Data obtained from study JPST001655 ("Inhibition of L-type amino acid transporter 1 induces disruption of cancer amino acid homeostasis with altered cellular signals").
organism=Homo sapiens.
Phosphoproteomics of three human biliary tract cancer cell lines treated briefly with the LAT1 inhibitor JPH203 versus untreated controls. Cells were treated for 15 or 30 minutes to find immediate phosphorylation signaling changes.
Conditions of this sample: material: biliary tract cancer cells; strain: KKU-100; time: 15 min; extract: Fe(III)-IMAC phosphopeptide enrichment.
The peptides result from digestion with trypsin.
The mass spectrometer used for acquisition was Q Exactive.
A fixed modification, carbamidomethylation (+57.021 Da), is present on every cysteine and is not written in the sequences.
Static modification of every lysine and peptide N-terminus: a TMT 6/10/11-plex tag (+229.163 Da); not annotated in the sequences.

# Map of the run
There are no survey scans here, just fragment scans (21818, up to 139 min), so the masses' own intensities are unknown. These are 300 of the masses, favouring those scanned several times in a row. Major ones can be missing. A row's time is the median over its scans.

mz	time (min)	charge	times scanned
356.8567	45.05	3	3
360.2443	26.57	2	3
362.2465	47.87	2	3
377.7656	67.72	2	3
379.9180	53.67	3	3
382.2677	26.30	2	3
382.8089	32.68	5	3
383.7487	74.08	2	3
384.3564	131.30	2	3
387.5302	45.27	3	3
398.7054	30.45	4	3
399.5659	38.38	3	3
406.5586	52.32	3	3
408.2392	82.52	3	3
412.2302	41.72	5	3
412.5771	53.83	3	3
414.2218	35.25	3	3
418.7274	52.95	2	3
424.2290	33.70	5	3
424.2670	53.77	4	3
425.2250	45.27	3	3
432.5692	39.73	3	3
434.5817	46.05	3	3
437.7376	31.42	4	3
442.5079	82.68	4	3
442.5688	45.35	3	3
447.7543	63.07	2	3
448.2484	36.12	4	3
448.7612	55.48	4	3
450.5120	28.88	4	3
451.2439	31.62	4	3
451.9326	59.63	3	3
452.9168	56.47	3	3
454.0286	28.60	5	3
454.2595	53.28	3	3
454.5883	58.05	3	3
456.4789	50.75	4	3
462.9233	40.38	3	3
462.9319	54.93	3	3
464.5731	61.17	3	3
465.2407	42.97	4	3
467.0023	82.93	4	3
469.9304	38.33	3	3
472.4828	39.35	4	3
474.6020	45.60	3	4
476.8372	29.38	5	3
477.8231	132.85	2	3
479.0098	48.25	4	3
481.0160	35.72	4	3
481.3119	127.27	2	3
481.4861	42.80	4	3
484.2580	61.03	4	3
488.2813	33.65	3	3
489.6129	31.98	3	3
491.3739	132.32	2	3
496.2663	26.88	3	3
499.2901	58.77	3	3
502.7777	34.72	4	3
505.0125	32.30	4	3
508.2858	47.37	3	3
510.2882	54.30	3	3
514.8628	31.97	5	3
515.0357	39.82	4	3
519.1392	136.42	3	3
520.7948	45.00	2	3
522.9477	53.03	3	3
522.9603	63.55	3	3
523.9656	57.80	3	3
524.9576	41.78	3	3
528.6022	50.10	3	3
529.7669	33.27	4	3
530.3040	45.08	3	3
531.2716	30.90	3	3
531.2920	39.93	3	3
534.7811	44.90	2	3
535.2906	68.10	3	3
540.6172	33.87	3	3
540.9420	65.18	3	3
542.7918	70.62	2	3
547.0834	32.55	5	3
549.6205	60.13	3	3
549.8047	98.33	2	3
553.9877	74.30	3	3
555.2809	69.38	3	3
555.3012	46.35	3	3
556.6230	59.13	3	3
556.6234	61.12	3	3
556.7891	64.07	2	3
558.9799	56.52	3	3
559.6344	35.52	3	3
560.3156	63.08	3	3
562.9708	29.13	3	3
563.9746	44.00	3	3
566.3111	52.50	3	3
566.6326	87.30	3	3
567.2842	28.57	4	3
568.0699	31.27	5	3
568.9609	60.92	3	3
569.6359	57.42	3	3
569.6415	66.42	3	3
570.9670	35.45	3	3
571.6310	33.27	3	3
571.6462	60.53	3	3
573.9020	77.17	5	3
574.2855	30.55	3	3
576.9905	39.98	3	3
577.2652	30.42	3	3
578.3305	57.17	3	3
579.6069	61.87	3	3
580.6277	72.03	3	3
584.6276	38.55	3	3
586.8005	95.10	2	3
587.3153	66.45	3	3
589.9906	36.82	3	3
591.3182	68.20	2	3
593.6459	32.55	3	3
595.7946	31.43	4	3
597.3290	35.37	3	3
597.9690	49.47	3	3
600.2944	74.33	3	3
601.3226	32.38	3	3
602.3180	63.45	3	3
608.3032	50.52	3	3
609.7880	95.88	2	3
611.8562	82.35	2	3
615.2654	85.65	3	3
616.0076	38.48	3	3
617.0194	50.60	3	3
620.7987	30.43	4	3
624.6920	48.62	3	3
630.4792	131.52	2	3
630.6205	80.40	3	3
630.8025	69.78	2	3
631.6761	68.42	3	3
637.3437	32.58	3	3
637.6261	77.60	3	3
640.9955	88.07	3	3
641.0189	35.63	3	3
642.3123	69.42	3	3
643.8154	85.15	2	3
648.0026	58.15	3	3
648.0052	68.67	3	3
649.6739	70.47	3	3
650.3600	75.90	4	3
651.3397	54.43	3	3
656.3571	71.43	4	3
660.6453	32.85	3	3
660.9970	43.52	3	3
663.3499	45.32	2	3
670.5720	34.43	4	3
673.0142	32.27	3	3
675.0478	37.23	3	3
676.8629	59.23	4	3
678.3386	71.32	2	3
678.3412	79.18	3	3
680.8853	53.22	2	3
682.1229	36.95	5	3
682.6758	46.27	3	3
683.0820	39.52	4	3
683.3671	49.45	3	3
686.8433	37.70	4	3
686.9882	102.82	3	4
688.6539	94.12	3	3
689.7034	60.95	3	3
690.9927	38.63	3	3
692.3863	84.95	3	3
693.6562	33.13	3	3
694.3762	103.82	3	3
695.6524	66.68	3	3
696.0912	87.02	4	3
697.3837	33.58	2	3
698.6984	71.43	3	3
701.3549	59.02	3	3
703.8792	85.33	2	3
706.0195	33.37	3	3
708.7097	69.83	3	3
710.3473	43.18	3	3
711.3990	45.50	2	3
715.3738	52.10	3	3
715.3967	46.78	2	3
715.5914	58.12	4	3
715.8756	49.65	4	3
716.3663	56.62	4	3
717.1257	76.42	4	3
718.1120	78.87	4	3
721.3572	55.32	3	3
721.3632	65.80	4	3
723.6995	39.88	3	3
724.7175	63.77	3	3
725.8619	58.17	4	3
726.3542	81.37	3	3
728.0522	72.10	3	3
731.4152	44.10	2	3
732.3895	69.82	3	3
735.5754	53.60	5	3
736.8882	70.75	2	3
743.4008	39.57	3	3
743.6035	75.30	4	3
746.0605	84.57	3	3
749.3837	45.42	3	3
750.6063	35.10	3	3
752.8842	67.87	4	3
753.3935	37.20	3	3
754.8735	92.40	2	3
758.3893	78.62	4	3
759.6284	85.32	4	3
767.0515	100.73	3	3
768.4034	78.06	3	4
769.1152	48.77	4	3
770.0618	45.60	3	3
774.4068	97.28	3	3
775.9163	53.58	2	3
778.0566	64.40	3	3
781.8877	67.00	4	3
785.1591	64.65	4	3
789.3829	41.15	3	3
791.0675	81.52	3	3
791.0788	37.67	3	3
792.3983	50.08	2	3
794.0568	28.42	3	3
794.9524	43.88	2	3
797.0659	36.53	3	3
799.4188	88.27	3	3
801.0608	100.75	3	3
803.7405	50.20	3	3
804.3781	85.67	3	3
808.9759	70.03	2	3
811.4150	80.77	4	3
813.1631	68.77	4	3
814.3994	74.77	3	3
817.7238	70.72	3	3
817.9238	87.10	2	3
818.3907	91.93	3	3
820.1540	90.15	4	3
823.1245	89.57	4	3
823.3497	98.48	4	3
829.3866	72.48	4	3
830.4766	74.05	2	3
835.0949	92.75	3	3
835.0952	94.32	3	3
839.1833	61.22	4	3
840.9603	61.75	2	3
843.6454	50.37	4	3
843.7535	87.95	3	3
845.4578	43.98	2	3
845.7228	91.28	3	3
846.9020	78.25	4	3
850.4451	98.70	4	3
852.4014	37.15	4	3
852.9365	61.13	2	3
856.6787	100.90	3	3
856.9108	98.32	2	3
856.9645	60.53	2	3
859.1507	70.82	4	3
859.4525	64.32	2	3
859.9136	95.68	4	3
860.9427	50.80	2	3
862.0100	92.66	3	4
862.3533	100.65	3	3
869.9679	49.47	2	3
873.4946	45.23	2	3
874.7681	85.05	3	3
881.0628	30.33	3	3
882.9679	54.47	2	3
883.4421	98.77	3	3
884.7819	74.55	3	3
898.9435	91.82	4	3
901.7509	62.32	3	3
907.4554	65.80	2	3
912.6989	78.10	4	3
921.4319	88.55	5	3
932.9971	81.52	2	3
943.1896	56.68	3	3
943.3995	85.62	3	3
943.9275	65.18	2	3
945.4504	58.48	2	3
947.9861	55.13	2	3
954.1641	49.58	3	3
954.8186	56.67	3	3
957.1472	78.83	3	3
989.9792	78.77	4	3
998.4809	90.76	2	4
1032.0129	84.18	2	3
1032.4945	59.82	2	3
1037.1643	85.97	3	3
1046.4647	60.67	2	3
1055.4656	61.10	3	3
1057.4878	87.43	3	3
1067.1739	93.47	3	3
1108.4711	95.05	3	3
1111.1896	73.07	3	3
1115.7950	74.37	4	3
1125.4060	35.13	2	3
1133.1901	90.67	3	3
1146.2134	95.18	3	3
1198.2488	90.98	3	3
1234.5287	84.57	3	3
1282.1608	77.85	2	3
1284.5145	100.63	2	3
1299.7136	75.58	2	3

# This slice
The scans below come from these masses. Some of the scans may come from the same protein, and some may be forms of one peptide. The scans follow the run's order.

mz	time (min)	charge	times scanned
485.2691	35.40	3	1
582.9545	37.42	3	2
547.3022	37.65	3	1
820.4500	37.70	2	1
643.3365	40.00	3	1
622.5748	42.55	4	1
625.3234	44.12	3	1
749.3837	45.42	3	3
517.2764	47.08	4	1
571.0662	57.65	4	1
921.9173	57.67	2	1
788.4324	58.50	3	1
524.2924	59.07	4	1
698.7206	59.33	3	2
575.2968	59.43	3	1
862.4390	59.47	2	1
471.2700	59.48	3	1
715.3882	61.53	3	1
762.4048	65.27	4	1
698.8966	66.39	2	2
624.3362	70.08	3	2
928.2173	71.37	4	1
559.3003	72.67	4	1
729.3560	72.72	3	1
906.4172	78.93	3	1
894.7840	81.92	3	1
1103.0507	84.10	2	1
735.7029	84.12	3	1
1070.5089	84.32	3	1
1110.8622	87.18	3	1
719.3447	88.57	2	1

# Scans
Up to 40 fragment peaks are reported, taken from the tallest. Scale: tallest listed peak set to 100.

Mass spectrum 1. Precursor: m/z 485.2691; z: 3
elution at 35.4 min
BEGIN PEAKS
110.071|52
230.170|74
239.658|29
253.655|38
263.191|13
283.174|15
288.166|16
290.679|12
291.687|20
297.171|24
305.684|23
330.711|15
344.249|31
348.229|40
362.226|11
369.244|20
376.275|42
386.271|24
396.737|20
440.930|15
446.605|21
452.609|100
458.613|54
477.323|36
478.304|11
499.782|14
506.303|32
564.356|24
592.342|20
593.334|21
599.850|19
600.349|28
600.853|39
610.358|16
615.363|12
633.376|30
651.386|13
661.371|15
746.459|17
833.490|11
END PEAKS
Best hit: RHSLS[Phospho]STK (confident, 98%)
Source protein: Huntingtin (HTT, P42858)
Assigned peaks: 110.071 H immonium, 230.170 whole tag, 253.655 b2-NH3++, 297.171 b3-NH3++, 305.684 b3++, 362.226 b4++, 376.275 y1, 386.271 b1, 396.737 b5-H3PO4++, 452.609 parent-H3PO4+++, 477.323 y2, 506.303 b2-NH3, 564.356 y3, 593.334 b3-NH3, 610.358 b3, 633.376 y4-H3PO4, 746.459 y5-H3PO4, 833.490 y6-H3PO4

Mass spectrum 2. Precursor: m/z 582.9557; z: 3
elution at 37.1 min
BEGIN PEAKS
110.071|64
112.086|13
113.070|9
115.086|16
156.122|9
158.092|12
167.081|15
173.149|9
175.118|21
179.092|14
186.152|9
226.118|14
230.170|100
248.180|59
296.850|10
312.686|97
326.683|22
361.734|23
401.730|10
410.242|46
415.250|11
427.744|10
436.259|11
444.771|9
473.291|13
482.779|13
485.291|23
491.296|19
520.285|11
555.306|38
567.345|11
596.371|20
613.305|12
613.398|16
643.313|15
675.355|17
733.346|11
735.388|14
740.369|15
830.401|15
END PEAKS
Best hit: SHTPRRHY[Phospho]NNR (unlikely, 30%); else S[Phospho]HTPRRHYNNR (unlikely, 10%); else something unlisted (possible, 60%)
The peaks do not settle the modification site.
Source protein: Cyclin-L1 (CCNL1, Q9UK58), if the peptide is right
Assigned peaks, taking the likeliest candidate: 110.071 H immonium, 112.086 R-NH3 immonium, 158.092 y1-NH3, 175.118 y1, 230.170 whole tag, 326.683 b4++, 436.259 b2-H2O, 482.779 b6++, 555.306 b3

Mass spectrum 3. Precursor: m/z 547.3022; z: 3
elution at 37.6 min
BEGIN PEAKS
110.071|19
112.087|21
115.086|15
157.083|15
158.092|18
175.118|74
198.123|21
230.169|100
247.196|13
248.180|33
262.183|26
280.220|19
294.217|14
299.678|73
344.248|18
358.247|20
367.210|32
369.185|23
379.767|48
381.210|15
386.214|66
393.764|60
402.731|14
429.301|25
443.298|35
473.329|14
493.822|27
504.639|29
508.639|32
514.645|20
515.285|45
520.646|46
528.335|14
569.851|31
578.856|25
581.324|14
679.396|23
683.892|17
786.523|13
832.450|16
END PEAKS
Best hit: KAGAVTS[Phospho]TPNR (possible, 50%); else KAGAVTST[Phospho]PNR (possible, 45%)
The peaks do not settle the modification site.
Source protein: Protein phosphatase 1H (PPM1H, Q9ULR3)
Assigned peaks, taking the likeliest candidate: 112.087 R-NH3 immonium, 158.092 y1-NH3, 175.118 y1, 230.169 whole tag, 294.217 b1++, 358.247 b3++, 369.185 y3-NH3, 386.214 y3, 393.764 b4++, 443.298 b5++, 493.822 b6++, 514.645 parent-H3PO4+++, 528.335 b7-H3PO4++, 578.856 b8-H3PO4++, 786.523 b4

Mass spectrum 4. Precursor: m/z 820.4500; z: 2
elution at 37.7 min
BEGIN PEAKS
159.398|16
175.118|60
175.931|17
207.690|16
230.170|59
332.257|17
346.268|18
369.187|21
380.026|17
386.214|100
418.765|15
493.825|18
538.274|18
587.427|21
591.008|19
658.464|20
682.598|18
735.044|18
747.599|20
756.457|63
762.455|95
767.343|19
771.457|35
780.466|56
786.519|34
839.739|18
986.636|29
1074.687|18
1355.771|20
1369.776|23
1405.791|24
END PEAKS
Best hit: KAGAVTST[Phospho]PNR (probable, 85%); else KAGAVTS[Phospho]TPNR (unlikely, 15%)
The peaks do not settle the modification site.
Source protein: Protein phosphatase 1H (PPM1H, Q9ULR3)
Assigned peaks, taking the likeliest candidate: 175.118 y1, 230.170 whole tag, 369.187 y3-NH3, 386.214 y3, 493.825 b6++, 587.427 b1, 658.464 b2, 771.457 parent-H3PO4++, 786.519 b4, 986.636 b6

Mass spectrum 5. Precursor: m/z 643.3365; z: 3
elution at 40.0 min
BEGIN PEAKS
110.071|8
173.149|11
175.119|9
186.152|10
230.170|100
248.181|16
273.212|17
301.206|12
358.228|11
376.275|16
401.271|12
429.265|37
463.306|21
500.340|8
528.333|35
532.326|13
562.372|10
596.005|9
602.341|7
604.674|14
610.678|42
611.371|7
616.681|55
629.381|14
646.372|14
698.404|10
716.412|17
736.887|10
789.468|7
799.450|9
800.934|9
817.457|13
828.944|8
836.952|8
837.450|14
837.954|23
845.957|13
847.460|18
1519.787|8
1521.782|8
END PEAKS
Best hit: AGAVTSTPNRNS[Phospho]SK (probable, 95%)
Source protein: Protein phosphatase 1H (PPM1H, Q9ULR3)
Assigned peaks: 230.170 whole tag, 273.212 a1, 301.206 b1, 358.228 b2, 376.275 y1, 401.271 a3, 429.265 b3, 463.306 y2, 500.340 a4, 528.333 b4, 532.326 y3-H3PO4, 610.678 parent-H3PO4+++, 611.371 b5-H2O, 629.381 b5, 646.372 y4-H3PO4, 698.404 b6-H2O, 716.412 b6, 789.468 a7, 799.450 b7-H2O, 817.457 b7

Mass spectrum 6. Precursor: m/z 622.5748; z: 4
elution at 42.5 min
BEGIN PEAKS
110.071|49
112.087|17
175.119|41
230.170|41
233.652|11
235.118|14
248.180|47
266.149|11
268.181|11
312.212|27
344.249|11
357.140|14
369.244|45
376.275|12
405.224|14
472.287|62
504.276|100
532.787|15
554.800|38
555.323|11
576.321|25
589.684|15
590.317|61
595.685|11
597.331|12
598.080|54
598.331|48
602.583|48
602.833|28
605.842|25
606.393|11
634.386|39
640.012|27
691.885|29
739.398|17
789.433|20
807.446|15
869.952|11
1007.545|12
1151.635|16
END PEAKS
Best hit: RPPAPSGDTAPPARPHT[Phospho]PLSR (probable, 90%)
Source protein: Pleckstrin homology domain-containing family A member 4 (PLEKHA4, Q9H4M7)
Assigned peaks: 110.071 H immonium, 112.087 R-NH3 immonium, 175.119 y1, 230.170 whole tag, 233.652 b2-NH3++, 235.118 PH internal, 266.149 PPA internal, 357.140 PSGD internal, 472.287 y4, 504.276 b8++, 554.800 b9++, 555.323 y5-H3PO4, 590.317 b10++, 598.080 parent-H3PO4++++, 598.331 parent-H3PO4++++ M+1, 605.842 y11-H3PO4++, 634.386 b4-NH3, 691.885 y13-H3PO4++, 789.433 y7-H3PO4, 869.952 y17-H3PO4++, 1007.545 b8

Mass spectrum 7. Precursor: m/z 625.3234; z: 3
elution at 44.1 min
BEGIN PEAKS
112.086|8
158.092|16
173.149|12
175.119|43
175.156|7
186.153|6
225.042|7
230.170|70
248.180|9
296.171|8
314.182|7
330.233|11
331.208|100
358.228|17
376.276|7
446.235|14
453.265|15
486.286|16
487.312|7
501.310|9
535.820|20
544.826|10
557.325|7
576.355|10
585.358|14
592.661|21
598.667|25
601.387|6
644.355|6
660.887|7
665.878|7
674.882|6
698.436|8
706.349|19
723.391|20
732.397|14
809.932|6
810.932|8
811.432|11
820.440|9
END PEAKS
Best hit: QQASKSPY[Phospho]N[Deamidated]GVR (likely, 80%); else something unlisted (unlikely, 20%)
Source protein: Cyclin-L1 (CCNL1, Q9UK58), if the peptide is right
Assigned peaks: 112.086 R-NH3 immonium, 158.092 y1-NH3, 175.119 y1, 230.170 whole tag, 314.182 y3-NH3, 330.233 a1, 331.208 y3, 358.228 b1, 446.235 y4, 486.286 b2, 501.310 b5++, 535.820 b6-H2O++, 544.826 b6++, 557.325 b3, 592.661 parent-H3PO4+++, 644.355 b4, 706.349 b8-NH3++

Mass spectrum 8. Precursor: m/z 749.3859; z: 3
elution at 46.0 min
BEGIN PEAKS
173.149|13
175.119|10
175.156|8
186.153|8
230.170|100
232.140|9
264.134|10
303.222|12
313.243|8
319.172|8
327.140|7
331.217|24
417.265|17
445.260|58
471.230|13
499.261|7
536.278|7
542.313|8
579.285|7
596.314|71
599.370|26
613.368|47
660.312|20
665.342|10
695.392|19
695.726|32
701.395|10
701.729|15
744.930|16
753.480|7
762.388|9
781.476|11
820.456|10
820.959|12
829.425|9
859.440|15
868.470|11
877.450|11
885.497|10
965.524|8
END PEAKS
Best hit: TNPPTQKPPS[Phospho]PPM[Oxidation]SGR (confident, 99%)
Source protein: Abl interactor 1 (ABI1, Q8IZP0)
Assigned peaks: 175.119 y1, 230.170 whole tag, 232.140 y2, 303.222 a1, 319.172 y3, 331.217 b1, 417.265 a2, 445.260 b2, 499.261 y5-CH4SO, 542.313 b3, 596.314 y6-CH4SO, 613.368 b7++, 660.312 y6, 744.930 b10-H3PO4++, 781.476 PPTQK internal, 868.470 b6

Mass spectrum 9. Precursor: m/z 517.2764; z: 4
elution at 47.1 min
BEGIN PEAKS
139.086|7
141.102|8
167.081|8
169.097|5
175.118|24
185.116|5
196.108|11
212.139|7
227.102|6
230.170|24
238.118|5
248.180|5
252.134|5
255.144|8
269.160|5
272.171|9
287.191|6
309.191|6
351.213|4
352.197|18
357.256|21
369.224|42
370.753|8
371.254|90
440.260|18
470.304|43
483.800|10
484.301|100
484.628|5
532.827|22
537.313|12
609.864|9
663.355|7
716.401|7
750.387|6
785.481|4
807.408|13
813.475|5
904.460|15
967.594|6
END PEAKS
Best hit: GPKPEPPGSGS[Phospho]PAPPR (probable, 95%)
Source protein: G patch domain-containing protein 8 (GPATCH8, Q9UKJ3)
Assigned peaks: 141.102 PA-CO internal, 169.097 PA internal, 175.118 y1, 185.116 y3++, 227.102 PE internal, 230.170 whole tag, 252.134 PPG internal, 255.144 y2-NH3, 269.160 y5++, 272.171 y2, 287.191 b1, 351.213 y3-H2O, 352.197 y3-NH3, 369.224 y3, 371.254 b3++, 440.260 y4, 484.301 b5++, 532.827 b6++, 537.313 y5, 609.864 b8++, 663.355 y7-H3PO4, 716.401 b11-H3PO4++, 750.387 y8-H3PO4, 807.408 y9-H3PO4, 904.460 y10-H3PO4, 967.594 b5

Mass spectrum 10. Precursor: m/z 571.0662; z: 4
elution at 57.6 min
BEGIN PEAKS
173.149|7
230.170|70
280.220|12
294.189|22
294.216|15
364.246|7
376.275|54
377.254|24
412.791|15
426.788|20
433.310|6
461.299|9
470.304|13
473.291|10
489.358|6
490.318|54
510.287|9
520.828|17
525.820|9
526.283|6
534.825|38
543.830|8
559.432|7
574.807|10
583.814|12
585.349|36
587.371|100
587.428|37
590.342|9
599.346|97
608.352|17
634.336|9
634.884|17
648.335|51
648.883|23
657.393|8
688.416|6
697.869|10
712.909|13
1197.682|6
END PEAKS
Best hit: KPS[Phospho]VSEEVQATPNK (confident, 99%)
Source protein: G patch domain-containing protein 8 (GPATCH8, Q9UKJ3)
Assigned peaks: 230.170 whole tag, 294.189 y3++, 294.216 b1++, 376.275 y1, 377.254 b3-H3PO4++, 426.788 b4-H3PO4++, 470.304 b5-H3PO4++, 473.291 y2-NH3, 490.318 y2, 510.287 b5-H2O++, 534.825 b6-H3PO4++, 559.432 a1, 574.807 b6-H2O++, 583.814 b6++, 587.371 y3, 587.428 b1, 599.346 b7-H3PO4++, 648.335 b7++, 648.883 b8-H3PO4++, 688.416 y4, 697.869 b8++, 712.909 b9-H3PO4++, 1197.682 b7-H3PO4

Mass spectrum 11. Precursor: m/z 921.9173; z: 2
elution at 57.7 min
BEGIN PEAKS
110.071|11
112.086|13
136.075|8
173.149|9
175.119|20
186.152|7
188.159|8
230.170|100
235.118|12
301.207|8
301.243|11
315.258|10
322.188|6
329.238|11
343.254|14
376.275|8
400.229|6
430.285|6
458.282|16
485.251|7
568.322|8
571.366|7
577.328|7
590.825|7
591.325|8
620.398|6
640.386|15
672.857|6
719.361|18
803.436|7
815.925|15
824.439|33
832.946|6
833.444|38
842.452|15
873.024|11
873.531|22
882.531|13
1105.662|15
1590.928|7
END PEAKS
Best hit: IYRS[Phospho]QS[Phospho]PHYFR (likely, 70%); else IY[Phospho]RSQS[Phospho]PHYFR (unlikely, 20%); else IY[Phospho]RS[Phospho]QSPHYFR (unlikely, 5%)
The peaks do not settle the modification site.
Source protein: G patch domain-containing protein 8 (GPATCH8, Q9UKJ3)
Assigned peaks, taking the likeliest candidate: 110.071 H immonium, 112.086 R-NH3 immonium, 136.075 Y immonium, 175.119 y1, 230.170 whole tag, 315.258 a1, 322.188 y2, 343.254 b1, 485.251 y3, 719.361 y5

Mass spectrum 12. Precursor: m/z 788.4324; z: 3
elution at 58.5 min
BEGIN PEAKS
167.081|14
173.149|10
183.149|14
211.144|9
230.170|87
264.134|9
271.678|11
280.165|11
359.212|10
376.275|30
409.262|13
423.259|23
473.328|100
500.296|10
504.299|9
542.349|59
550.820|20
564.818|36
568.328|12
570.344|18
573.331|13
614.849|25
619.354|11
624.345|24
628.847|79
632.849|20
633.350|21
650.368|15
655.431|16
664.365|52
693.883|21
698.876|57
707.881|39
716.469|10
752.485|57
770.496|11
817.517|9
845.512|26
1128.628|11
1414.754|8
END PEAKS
Best hit: EKEPGEQASVPLS[Phospho]PK (confident, 99%)
Source protein: Huntingtin (HTT, P42858)
Assigned peaks: 183.149 PL-CO internal, 211.144 PL internal, 230.170 whole tag, 271.678 y3-H3PO4++, 359.212 b1, 376.275 y1, 423.259 b3++, 473.328 y2, 500.296 b5++, 542.349 y3-H3PO4, 564.818 b6++, 628.847 b7++, 655.431 y4-H3PO4, 664.365 b8++, 698.876 b9-H2O++, 707.881 b9++, 716.469 b2, 752.485 y5-H3PO4, 817.517 a3, 845.512 b3, 1128.628 b6, 1414.754 b9

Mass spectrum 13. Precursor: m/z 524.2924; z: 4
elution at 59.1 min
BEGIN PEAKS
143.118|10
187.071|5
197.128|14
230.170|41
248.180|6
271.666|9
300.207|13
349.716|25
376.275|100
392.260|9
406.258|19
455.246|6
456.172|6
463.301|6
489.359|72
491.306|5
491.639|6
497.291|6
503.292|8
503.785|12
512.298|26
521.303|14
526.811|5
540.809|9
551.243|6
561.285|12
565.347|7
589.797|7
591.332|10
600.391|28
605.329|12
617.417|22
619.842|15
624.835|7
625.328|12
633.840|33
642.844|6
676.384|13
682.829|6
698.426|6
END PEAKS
Best hit: RRS[Phospho]SLPN[Deamidated]GEGLQLK (probable, 90%)
Source protein: Protein phosphatase 1H (PPM1H, Q9ULR3)
Assigned peaks: 187.071 GE internal, 230.170 whole tag, 349.716 b4-H3PO4++, 376.275 y1, 406.258 b5-H3PO4++, 455.246 b5++, 456.172 PN[Deamidated]GEG internal, 489.359 y2, 512.298 b7-H3PO4++, 540.809 b8-H3PO4++, 561.285 b7++, 589.797 b8++, 600.391 y3-NH3, 605.329 b9-H3PO4++, 617.417 y3, 633.840 b10-H3PO4++, 682.829 b10++, 698.426 b4-H3PO4

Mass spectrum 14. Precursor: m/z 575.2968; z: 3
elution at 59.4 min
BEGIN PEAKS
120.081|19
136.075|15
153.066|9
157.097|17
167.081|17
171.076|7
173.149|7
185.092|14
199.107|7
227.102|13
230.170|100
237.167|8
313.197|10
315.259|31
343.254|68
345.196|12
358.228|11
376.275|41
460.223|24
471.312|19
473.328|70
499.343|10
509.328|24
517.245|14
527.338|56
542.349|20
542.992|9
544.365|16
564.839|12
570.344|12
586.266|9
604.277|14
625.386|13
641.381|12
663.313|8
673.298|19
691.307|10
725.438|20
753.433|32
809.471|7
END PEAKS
Best hit: LPSPEPSM[Oxidation]S[Phospho]PK (confident, 98%)
Source protein: Centriolar coiled-coil protein of 110 kDa (CCP110, O43303)
Assigned peaks: 157.097 PS-CO internal, 167.081 PS-H2O internal, 185.092 PS internal, 199.107 PE-CO internal, 227.102 PE internal, 230.170 whole tag, 237.167 y2++, 315.259 a1, 343.254 b1, 345.196 y4-H3PO4++, 376.275 y1, 473.328 y2, 499.343 a3, 509.328 b3-H2O, 527.338 b3, 542.349 y3-H3PO4, 725.438 a5, 753.433 b5

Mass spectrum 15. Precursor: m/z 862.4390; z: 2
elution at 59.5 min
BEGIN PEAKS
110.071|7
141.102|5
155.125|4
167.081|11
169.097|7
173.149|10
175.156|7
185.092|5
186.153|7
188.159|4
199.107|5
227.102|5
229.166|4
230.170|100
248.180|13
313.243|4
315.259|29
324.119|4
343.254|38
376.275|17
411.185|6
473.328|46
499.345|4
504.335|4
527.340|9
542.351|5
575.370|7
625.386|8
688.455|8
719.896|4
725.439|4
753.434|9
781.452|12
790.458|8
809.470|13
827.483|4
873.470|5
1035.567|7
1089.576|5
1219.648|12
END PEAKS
The same neutral mass as scan 14, at another charge and at about the same time. The peaks in common include scan 14's b1, b3, b5, y1 and y2.
Best hit: LPSPEPSM[Oxidation]S[Phospho]PK (probable, 90%); else LPSPEPS[Phospho]M[Oxidation]SPK (unlikely, 5%)
The peaks do not settle the modification site.
Source protein: Centriolar coiled-coil protein of 110 kDa (CCP110, O43303)
Assigned peaks, taking the likeliest candidate: 230.170 whole tag, 315.259 a1, 343.254 b1, 376.275 y1, 411.185 PSPE internal, 473.328 y2, 499.345 a3, 527.340 b3, 542.351 y3-H3PO4, 725.439 a5, 753.434 b5, 873.470 y6-H3PO4

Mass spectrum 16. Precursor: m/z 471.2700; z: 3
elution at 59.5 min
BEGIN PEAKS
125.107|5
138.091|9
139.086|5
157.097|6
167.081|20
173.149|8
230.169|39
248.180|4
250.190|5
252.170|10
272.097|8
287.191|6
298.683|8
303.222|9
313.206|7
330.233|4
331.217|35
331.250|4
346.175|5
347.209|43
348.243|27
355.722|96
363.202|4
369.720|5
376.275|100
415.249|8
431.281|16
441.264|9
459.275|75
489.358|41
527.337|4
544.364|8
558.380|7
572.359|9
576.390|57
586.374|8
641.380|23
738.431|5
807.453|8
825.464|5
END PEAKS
Best hit: TQLS[Phospho]PSIK (confident, 99%)
Source protein: Biorientation of chromosomes in cell division protein 1-like 1 (BOD1L1, Q8NFC6)
Assigned peaks: 230.169 whole tag, 303.222 a1, 331.217 b1, 376.275 y1, 431.281 a2, 441.264 b2-H2O, 459.275 b2, 489.358 y2, 544.364 a3, 558.380 y3-H2O, 572.359 b3, 576.390 y3, 641.380 b4-H3PO4, 738.431 b5-H3PO4, 825.464 b6-H3PO4

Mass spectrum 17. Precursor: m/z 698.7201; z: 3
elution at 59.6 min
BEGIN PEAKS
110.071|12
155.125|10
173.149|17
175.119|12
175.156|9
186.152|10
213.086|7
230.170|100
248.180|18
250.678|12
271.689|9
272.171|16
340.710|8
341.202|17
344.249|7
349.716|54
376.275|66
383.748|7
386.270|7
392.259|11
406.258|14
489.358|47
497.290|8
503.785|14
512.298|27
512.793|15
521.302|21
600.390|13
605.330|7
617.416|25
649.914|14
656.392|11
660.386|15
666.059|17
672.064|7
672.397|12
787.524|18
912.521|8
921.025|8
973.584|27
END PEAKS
Same neutral mass as scan 13, in a different charge state. The peaks in common include that scan's y1, y2 and y3.
Best hit: RRS[Phospho]SLPN[Deamidated]GEGLQLK (probable, 90%)
Source protein: Protein phosphatase 1H (PPM1H, Q9ULR3)
Assigned peaks: 213.086 PN[Deamidated] internal, 230.170 whole tag, 271.689 b2++, 349.716 b4-H3PO4++, 376.275 y1, 386.270 b1, 406.258 b5-H3PO4++, 489.358 y2, 512.298 b7-H3PO4++, 600.390 y3-NH3, 605.330 b9-H3PO4++, 617.416 y3, 666.059 parent-H3PO4+++, 787.524 y5, 973.584 y7

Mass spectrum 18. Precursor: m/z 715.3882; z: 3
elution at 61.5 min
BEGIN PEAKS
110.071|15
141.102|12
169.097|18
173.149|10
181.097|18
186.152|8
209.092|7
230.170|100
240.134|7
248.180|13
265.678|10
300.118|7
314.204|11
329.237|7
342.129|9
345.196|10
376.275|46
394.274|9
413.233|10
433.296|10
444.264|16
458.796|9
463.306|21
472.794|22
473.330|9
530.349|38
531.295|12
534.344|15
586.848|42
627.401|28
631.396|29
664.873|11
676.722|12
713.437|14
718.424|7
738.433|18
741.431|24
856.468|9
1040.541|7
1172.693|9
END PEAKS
Best hit: DKIELDSS[Phospho]SPASK (possible, 55%); else DKIELDS[Phospho]SSPASK (possible, 40%)
The peaks do not settle the modification site.
Source protein: Cyclin-dependent kinase 2-interacting protein (CINP, Q9BW66)
Assigned peaks, taking the likeliest candidate: 230.170 whole tag, 345.196 b1, 376.275 y1, 463.306 y2, 472.794 b4++, 534.344 y3, 586.848 b6++, 631.396 y4, 664.873 b8-H3PO4++, 718.424 y5, 1172.693 b6

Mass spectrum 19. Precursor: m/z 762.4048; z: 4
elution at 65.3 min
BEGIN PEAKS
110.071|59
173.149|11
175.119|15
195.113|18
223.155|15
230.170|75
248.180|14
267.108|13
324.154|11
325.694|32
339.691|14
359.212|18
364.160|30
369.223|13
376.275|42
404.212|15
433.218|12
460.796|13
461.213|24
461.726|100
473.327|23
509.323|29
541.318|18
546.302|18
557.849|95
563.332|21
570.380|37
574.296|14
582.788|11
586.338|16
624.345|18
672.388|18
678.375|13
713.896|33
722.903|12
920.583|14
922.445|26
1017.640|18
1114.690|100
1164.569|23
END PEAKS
Best hit: ELS[Phospho]HEDLEPPPEHIPPPPRPPK (probable, 90%)
Source protein: Tyrosine-protein phosphatase non-receptor type 1 (PTPN1, P18031)
Assigned peaks: 110.071 H immonium, 195.113 PP internal, 230.170 whole tag, 267.108 HE internal, 324.154 EPP internal, 339.691 b4-H3PO4++, 359.212 b1, 364.160 PEH internal, 376.275 y1, 404.212 b5-H3PO4++, 460.796 y6++, 461.213 PPEH internal, 461.726 b6-H3PO4++, 473.327 y2, 509.323 y7++, 541.318 b3-H3PO4, 557.849 y8++, 563.332 y13+++, 570.380 y3, 574.296 PPEHI internal, 582.788 b8-H3PO4++, 678.375 b4-H3PO4, 920.583 y6, 922.445 b6-H3PO4, 1017.640 y7, 1114.690 y8, 1164.569 b8-H3PO4

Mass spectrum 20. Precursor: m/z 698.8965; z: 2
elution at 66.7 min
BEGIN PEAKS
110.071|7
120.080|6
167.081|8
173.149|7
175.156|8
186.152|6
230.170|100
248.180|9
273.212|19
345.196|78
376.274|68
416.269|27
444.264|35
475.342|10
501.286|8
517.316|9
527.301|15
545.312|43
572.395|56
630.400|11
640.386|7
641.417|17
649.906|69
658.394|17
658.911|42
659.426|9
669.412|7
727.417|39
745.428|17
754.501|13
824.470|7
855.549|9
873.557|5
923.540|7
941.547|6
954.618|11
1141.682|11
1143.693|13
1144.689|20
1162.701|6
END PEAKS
Best hit: DVTLS[Phospho]PVK (confident, 99%)
Source protein: Biorientation of chromosomes in cell division protein 1-like 1 (BOD1L1, Q8NFC6)
Assigned peaks: 230.170 whole tag, 345.196 b1, 376.274 y1, 416.269 a2, 444.264 b2, 475.342 y2, 517.316 a3, 527.301 b3-H2O, 545.312 b3, 572.395 y3, 630.400 a4, 640.386 b4-H2O, 641.417 y4-H3PO4, 649.906 parent-H3PO4++, 658.394 b4, 727.417 b5-H3PO4, 754.501 y5-H3PO4, 824.470 b6-H3PO4, 855.549 y6-H3PO4, 923.540 b7-H3PO4, 954.618 y7-H3PO4

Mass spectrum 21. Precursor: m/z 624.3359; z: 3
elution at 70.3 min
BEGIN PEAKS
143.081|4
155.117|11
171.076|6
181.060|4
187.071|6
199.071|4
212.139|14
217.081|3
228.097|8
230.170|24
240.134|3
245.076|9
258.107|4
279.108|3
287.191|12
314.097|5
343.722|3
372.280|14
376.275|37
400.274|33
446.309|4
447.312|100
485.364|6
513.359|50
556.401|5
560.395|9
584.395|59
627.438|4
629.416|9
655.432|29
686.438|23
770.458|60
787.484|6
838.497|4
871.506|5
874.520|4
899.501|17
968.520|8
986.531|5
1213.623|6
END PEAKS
Best hit: GILAADESTGS[Phospho]IAK (confident, 99%)
Source protein: Fructose-bisphosphate aldolase A (ALDOA, P04075)
Assigned peaks: 143.081 AA internal, 187.071 AD internal, 199.071 ES-H2O internal, 217.081 ES internal, 230.170 whole tag, 245.076 DE internal, 258.107 AAD internal, 287.191 b1, 343.722 y5-H3PO4++, 372.280 a2, 376.275 y1, 400.274 b2, 447.312 y2, 485.364 a3, 513.359 b3, 556.401 a4, 560.395 y3, 584.395 b4, 627.438 a5, 629.416 y4-H3PO4, 655.432 b5, 686.438 y5-H3PO4, 770.458 b6, 787.484 y6-H3PO4, 871.506 a7, 874.520 y7-H3PO4, 899.501 b7, 968.520 b8-H2O, 986.531 b8, 1213.623 b11-H3PO4

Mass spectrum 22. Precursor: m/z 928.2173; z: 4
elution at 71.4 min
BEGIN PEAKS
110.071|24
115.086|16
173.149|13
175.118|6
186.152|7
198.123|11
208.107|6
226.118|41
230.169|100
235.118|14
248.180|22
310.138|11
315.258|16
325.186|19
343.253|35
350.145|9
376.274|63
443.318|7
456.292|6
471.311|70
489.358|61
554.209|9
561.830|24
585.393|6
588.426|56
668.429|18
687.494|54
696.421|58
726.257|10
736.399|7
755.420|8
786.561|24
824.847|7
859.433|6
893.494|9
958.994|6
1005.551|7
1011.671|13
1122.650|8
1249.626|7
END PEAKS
Best hit: IQPQPPDEDGDHS[Phospho]DKEDEQPQVVVLK (probable, 90%)
Source protein: Uncharacterized protein KIAA1143 (KIAA1143, Q96AT1)
Assigned peaks: 110.071 H immonium, 198.123 QP-CO internal, 226.118 QP internal, 230.169 whole tag, 310.138 PPD internal, 315.258 a1, 325.186 PQV internal, 343.253 b1, 376.274 y1, 443.318 a2, 471.311 b2, 489.358 y2, 554.209 PPDED internal, 588.426 y3, 668.429 a4, 687.494 y4, 696.421 b4, 786.561 y5, 1005.551 b7, 1011.671 y7, 1249.626 b9

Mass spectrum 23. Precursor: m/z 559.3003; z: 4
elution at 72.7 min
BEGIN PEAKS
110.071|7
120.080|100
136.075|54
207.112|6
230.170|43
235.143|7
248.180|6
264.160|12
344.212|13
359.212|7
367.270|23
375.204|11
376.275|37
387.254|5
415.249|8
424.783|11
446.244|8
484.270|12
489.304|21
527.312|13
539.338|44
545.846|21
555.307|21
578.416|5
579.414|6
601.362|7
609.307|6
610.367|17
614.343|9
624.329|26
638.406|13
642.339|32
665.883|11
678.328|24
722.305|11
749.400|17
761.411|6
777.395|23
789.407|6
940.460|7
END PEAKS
Best hit: NAS[Phospho]ASFQELEDKK (probable, 85%); else something unlisted (unlikely, 15%)
Source protein: DnaJ homolog subfamily C member 2 (DNAJC2, Q99543)
Assigned peaks: 120.080 F immonium, 230.170 whole tag, 344.212 b1, 367.270 y2++, 376.275 y1, 387.254 a2, 415.249 b2, 424.783 y3++, 484.270 b3-H3PO4, 489.304 y4++, 545.846 y5++, 555.307 b4-H3PO4, 601.362 y6-H2O++, 610.367 y6++, 642.339 b5-H3PO4, 665.883 y7-NH3++, 722.305 b5-H2O, 789.407 b6-H3PO4

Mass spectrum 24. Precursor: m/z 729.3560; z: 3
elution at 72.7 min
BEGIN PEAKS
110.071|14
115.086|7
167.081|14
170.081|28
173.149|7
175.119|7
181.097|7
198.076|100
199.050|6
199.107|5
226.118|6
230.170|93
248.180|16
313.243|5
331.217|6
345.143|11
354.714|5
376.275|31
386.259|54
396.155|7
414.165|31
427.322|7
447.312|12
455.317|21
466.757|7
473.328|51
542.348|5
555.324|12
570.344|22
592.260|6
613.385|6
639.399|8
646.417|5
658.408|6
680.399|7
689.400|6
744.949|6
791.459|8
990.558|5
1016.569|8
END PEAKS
Best hit: unknown

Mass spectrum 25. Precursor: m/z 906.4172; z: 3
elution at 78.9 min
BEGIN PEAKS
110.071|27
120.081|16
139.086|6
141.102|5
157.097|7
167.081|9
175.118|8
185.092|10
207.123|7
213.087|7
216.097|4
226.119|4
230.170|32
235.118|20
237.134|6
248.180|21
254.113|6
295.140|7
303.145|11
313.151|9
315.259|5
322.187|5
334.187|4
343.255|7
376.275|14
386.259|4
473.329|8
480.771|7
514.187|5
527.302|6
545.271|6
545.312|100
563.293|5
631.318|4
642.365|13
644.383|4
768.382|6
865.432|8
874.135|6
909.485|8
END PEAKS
Best hit: LSDPPTS[Phospho]PSSPSQMMPHVQTHF (possible, 50%); else LSDPPTSPSS[Phospho]PSQMMPHVQTHF (unlikely, 20%); else LSDPPT[Phospho]SPSSPSQMMPHVQTHF (unlikely, 10%); else LSDPPTSPSSPS[Phospho]QMMPHVQTHF (unlikely, 5%); else something unlisted (unlikely, 15%)
The peaks do not settle the modification site.
Source protein: Myotubularin (MTM1, Q13496)
Assigned peaks, taking the likeliest candidate: 110.071 H immonium, 120.081 F immonium, 157.097 PS-CO internal, 167.081 PS-H2O internal, 185.092 PS internal, 207.123 PH-CO internal, 213.087 DP internal, 216.097 SQ internal, 230.170 whole tag, 235.118 PH internal, 237.134 HV internal, 295.140 PSQ-H2O internal, 303.145 y2, 313.151 PSQ internal, 315.259 a1, 334.187 PHV internal, 343.255 b1, 527.302 b3-H2O, 545.312 b3, 563.293 PHVQT internal, 631.318 y5, 642.365 b4, 768.382 y6, 865.432 y7, 909.485 b7-H3PO4

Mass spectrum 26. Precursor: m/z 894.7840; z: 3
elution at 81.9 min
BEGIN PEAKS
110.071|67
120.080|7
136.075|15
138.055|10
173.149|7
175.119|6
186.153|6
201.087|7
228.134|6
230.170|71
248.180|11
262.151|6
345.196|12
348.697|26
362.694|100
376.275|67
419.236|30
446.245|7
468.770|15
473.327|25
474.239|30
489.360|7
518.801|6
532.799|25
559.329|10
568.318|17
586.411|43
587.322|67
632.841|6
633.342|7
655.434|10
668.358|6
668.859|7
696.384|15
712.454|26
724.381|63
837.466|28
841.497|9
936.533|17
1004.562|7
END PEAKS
Best hit: TS[Phospho]LLIINNTES[Phospho]NIEDFIK (unlikely, 15%); else TS[Phospho]LLIINNT[Phospho]ESNIEDFIK (unlikely, 10%); else T[Phospho]SLLIINNTES[Phospho]NIEDFIK (unlikely, 5%); else T[Phospho]SLLIINNT[Phospho]ESNIEDFIK (unlikely, 5%); else something unlisted (likely, 65%)
The peaks do not settle the modification site.
Source protein: ATP-binding cassette sub-family A member 6 (ABCA6, Q8N139), if the peptide is right
Assigned peaks, taking the likeliest candidate: 120.080 F immonium, 230.170 whole tag, 376.275 y1, 489.360 y2, 724.381 b4, 837.466 b5

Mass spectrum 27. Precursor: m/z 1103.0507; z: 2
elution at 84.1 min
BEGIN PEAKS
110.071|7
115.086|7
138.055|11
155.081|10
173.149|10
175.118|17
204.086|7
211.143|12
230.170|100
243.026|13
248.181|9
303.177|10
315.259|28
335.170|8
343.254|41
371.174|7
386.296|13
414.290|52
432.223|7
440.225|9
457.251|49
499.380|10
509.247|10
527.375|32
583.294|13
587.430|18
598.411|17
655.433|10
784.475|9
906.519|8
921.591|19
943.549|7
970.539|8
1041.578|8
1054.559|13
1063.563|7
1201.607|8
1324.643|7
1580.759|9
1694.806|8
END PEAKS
Best hit: LALAGEGEACPLLGS[Phospho]PGAGR (confident, 99%)
Source protein: Interleukin-17 receptor A (IL17RA, Q96F46)
Assigned peaks: 155.081 PG internal, 175.118 y1, 211.143 PL internal, 230.170 whole tag, 303.177 y3, 315.259 a1, 343.254 b1, 371.174 CPL internal, 386.296 a2, 414.290 b2, 440.225 y5-NH3, 457.251 y5, 499.380 a3, 527.375 b3, 583.294 y7-H3PO4, 598.411 b4, 655.433 b5, 784.475 b6, 906.519 y10-H3PO4, 970.539 b8, 1041.578 b9, 1201.607 b10, 1580.759 y17-H3PO4

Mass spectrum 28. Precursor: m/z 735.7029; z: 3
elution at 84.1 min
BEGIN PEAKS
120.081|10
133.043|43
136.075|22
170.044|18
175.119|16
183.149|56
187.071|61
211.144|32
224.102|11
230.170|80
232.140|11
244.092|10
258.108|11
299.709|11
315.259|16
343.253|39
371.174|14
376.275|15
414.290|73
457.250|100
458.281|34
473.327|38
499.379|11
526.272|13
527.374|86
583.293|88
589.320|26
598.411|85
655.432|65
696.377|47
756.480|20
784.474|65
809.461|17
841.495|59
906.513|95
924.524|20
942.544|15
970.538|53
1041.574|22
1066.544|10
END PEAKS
Same neutral mass as scan 27, in a different charge state and at about the same time. Shared peaks include scan 27's b3, b4, b5, b6, b8, b9, y1 and y5.
Best hit: LALAGEGEACPLLGS[Phospho]PGAGR (confident, 99%)
Source protein: Interleukin-17 receptor A (IL17RA, Q96F46)
Assigned peaks: 133.043 C(cam) immonium, 175.119 y1, 183.149 PL-CO internal, 187.071 GE internal, 211.144 PL internal, 230.170 whole tag, 232.140 y2, 244.092 GEG internal, 258.108 AGE internal, 315.259 a1, 343.253 b1, 371.174 CPL internal, 414.290 b2, 457.250 y5, 499.379 a3, 526.272 y6-H3PO4, 527.374 b3, 583.293 y7-H3PO4, 598.411 b4, 655.432 b5, 696.377 y8-H3PO4, 756.480 a6, 784.474 b6, 809.461 y9-H3PO4, 841.495 b7, 906.513 y10-H3PO4, 942.544 a8, 970.538 b8, 1041.574 b9, 1066.544 y11-H3PO4

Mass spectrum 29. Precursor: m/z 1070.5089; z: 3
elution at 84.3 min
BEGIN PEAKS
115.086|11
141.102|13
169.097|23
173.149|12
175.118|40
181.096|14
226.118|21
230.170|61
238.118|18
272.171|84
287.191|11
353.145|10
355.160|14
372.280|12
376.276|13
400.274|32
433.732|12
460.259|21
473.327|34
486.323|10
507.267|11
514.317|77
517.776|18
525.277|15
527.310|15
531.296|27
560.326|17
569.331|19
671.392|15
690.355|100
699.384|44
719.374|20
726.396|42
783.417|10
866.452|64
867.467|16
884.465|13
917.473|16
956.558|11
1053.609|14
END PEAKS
Best hit: GLNPDGT[Phospho]PALSTLGGFS[Phospho]PASKPSS[Phospho]PR (unlikely, 35%); else GLNPDGTPALS[Phospho]TLGGFS[Phospho]PASKPSS[Phospho]PR (unlikely, 10%); else GLNPDGT[Phospho]PALS[Phospho]TLGGFSPASKPSS[Phospho]PR (unlikely, 10%); else GLNPDGT[Phospho]PALSTLGGFS[Phospho]PASKPS[Phospho]SPR (unlikely, 5%); else something unlisted (possible, 40%)
The peaks do not settle the modification site.
Source protein: Cyclin-L1 (CCNL1, Q9UK58), if the peptide is right
Assigned peaks, taking the likeliest candidate: 141.102 PA-CO internal, 169.097 PA internal, 175.118 y1, 230.170 whole tag, 272.171 y2, 287.191 b1, 372.280 a2, 400.274 b2, 486.323 a3, 514.317 b3, 525.277 y5-H3PO4, 569.331 y9-H3PO4++, 726.396 b5, 783.417 b6, 866.452 b7-H3PO4

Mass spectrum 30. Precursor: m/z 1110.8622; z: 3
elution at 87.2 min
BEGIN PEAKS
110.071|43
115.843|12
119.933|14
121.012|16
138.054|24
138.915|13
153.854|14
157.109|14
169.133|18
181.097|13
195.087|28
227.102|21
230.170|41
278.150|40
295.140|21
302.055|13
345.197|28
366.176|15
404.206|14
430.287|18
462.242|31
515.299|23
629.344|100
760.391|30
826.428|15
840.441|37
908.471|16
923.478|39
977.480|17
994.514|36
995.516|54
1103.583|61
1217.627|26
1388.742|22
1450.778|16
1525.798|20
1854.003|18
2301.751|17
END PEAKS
Best hit: DLGNPNT[Phospho]APPT[Phospho]PELHGINPVFLSSNPSR (probable, 90%)
Source protein: Polyhomeotic-like protein 1 (PHC1, P78364)
Assigned peaks: 110.071 H immonium, 157.109 y1-H2O, 195.087 HG internal, 227.102 PE internal, 230.170 whole tag, 345.197 b1, 430.287 a2, 515.299 b3, 629.344 b4, 760.391 y7, 840.441 b6, 923.478 b7-H3PO4, 994.514 b8-H3PO4, 1103.583 y10, 1217.627 y11

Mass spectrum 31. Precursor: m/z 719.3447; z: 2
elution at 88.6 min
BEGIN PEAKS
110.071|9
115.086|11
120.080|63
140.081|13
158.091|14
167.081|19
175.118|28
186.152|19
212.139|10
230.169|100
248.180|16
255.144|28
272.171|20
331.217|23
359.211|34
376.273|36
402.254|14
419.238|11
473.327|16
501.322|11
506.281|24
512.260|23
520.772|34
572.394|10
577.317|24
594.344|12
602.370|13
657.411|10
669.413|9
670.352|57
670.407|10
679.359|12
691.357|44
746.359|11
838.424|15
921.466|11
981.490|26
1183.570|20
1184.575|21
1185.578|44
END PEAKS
Best hit: EFANFT[Phospho]FPR (confident, 99%)
Source protein: Sorting nexin-27 (SNX27, Q96L92)
Assigned peaks: 120.080 F immonium, 158.091 y1-NH3, 175.118 y1, 230.169 whole tag, 255.144 y2-NH3, 272.171 y2, 331.217 a1, 359.211 b1, 419.238 y3, 506.281 b2, 577.317 b3, 670.352 parent-H3PO4++, 691.357 b4, 838.424 b5, 921.466 b6-H3PO4, 981.490 y8-H3PO4

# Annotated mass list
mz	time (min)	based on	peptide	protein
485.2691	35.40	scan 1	RHSLS[Phospho]STK	HTT
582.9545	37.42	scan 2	SHTPRRHY[Phospho]NNR (only a guess)	CCNL1, if the peptide is right
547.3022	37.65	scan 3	KAGAVTS[Phospho]TPNR (site uncertain)	PPM1H
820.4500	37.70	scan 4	KAGAVTST[Phospho]PNR (site uncertain)	PPM1H
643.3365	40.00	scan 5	AGAVTSTPNRNS[Phospho]SK	PPM1H
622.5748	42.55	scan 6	RPPAPSGDTAPPARPHT[Phospho]PLSR	PLEKHA4
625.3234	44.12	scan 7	QQASKSPY[Phospho]N[Deamidated]GVR (uncertain)	CCNL1, if the peptide is right
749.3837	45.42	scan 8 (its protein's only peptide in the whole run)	TNPPTQKPPS[Phospho]PPM[Oxidation]SGR	ABI1 (rests on one peptide)
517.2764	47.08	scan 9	GPKPEPPGSGS[Phospho]PAPPR	GPATCH8
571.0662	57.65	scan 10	KPS[Phospho]VSEEVQATPNK	GPATCH8
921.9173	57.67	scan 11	IYRS[Phospho]QS[Phospho]PHYFR (site uncertain)	GPATCH8
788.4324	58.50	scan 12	EKEPGEQASVPLS[Phospho]PK	HTT
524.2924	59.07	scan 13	RRS[Phospho]SLPN[Deamidated]GEGLQLK	PPM1H
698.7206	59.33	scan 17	RRS[Phospho]SLPN[Deamidated]GEGLQLK	PPM1H
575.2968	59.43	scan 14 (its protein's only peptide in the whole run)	LPSPEPSM[Oxidation]S[Phospho]PK	CCP110 (rests on one peptide)
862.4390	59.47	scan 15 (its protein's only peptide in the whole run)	LPSPEPSM[Oxidation]S[Phospho]PK (site uncertain)	CCP110 (rests on one peptide)
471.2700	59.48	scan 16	TQLS[Phospho]PSIK	BOD1L1
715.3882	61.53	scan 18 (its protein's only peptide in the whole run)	DKIELDSS[Phospho]SPASK (site uncertain)	CINP (rests on one peptide)
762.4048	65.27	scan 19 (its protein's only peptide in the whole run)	ELS[Phospho]HEDLEPPPEHIPPPPRPPK	PTPN1 (rests on one peptide)
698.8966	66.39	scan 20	DVTLS[Phospho]PVK	BOD1L1
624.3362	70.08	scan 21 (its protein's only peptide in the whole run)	GILAADESTGS[Phospho]IAK	ALDOA (rests on one peptide)
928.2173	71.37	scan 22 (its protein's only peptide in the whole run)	IQPQPPDEDGDHS[Phospho]DKEDEQPQVVVLK	KIAA1143 (rests on one peptide)
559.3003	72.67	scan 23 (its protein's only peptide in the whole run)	NAS[Phospho]ASFQELEDKK	DNAJC2 (rests on one peptide)
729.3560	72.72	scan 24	unassigned	-
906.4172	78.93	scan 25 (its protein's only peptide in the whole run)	LSDPPTS[Phospho]PSSPSQMMPHVQTHF (site uncertain)	MTM1 (rests on one peptide)
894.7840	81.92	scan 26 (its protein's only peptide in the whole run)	TS[Phospho]LLIINNTES[Phospho]NIEDFIK (only a guess)	ABCA6, if the peptide is right (rests on one peptide)
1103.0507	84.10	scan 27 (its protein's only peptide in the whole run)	LALAGEGEACPLLGS[Phospho]PGAGR	IL17RA (rests on one peptide)
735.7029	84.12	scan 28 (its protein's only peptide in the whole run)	LALAGEGEACPLLGS[Phospho]PGAGR	IL17RA (rests on one peptide)
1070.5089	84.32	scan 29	GLNPDGT[Phospho]PALSTLGGFS[Phospho]PASKPSS[Phospho]PR (only a guess)	CCNL1, if the peptide is right
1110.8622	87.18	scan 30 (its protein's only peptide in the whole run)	DLGNPNT[Phospho]APPT[Phospho]PELHGINPVFLSSNPSR	PHC1 (rests on one peptide)
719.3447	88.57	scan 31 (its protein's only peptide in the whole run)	EFANFT[Phospho]FPR	SNX27 (rests on one peptide)

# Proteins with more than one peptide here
- Scans 1 and 12: 2 peptides of Huntingtin (HTT, P42858). These scans cover residues 1187-1201 and 1860-1867 of its 3142 residues.
- Scans 3, 4, 5, 13 and 17: 3 peptides of Protein phosphatase 1H (PPM1H, Q9ULR3). These scans cover residues 106-134 of its 514 residues.
- Scans 9, 10 and 11: 3 peptides of G patch domain-containing protein 8 (GPATCH8, Q9UKJ3). These scans cover residues 730-745, 1030-1040 and 1105-1118 of its 1502 residues.
- Scans 16 and 20: 2 peptides of Biorientation of chromosomes in cell division protein 1-like 1 (BOD1L1, Q8NFC6). These scans cover residues 1527-1534 and 3016-3023 of its 3051 residues.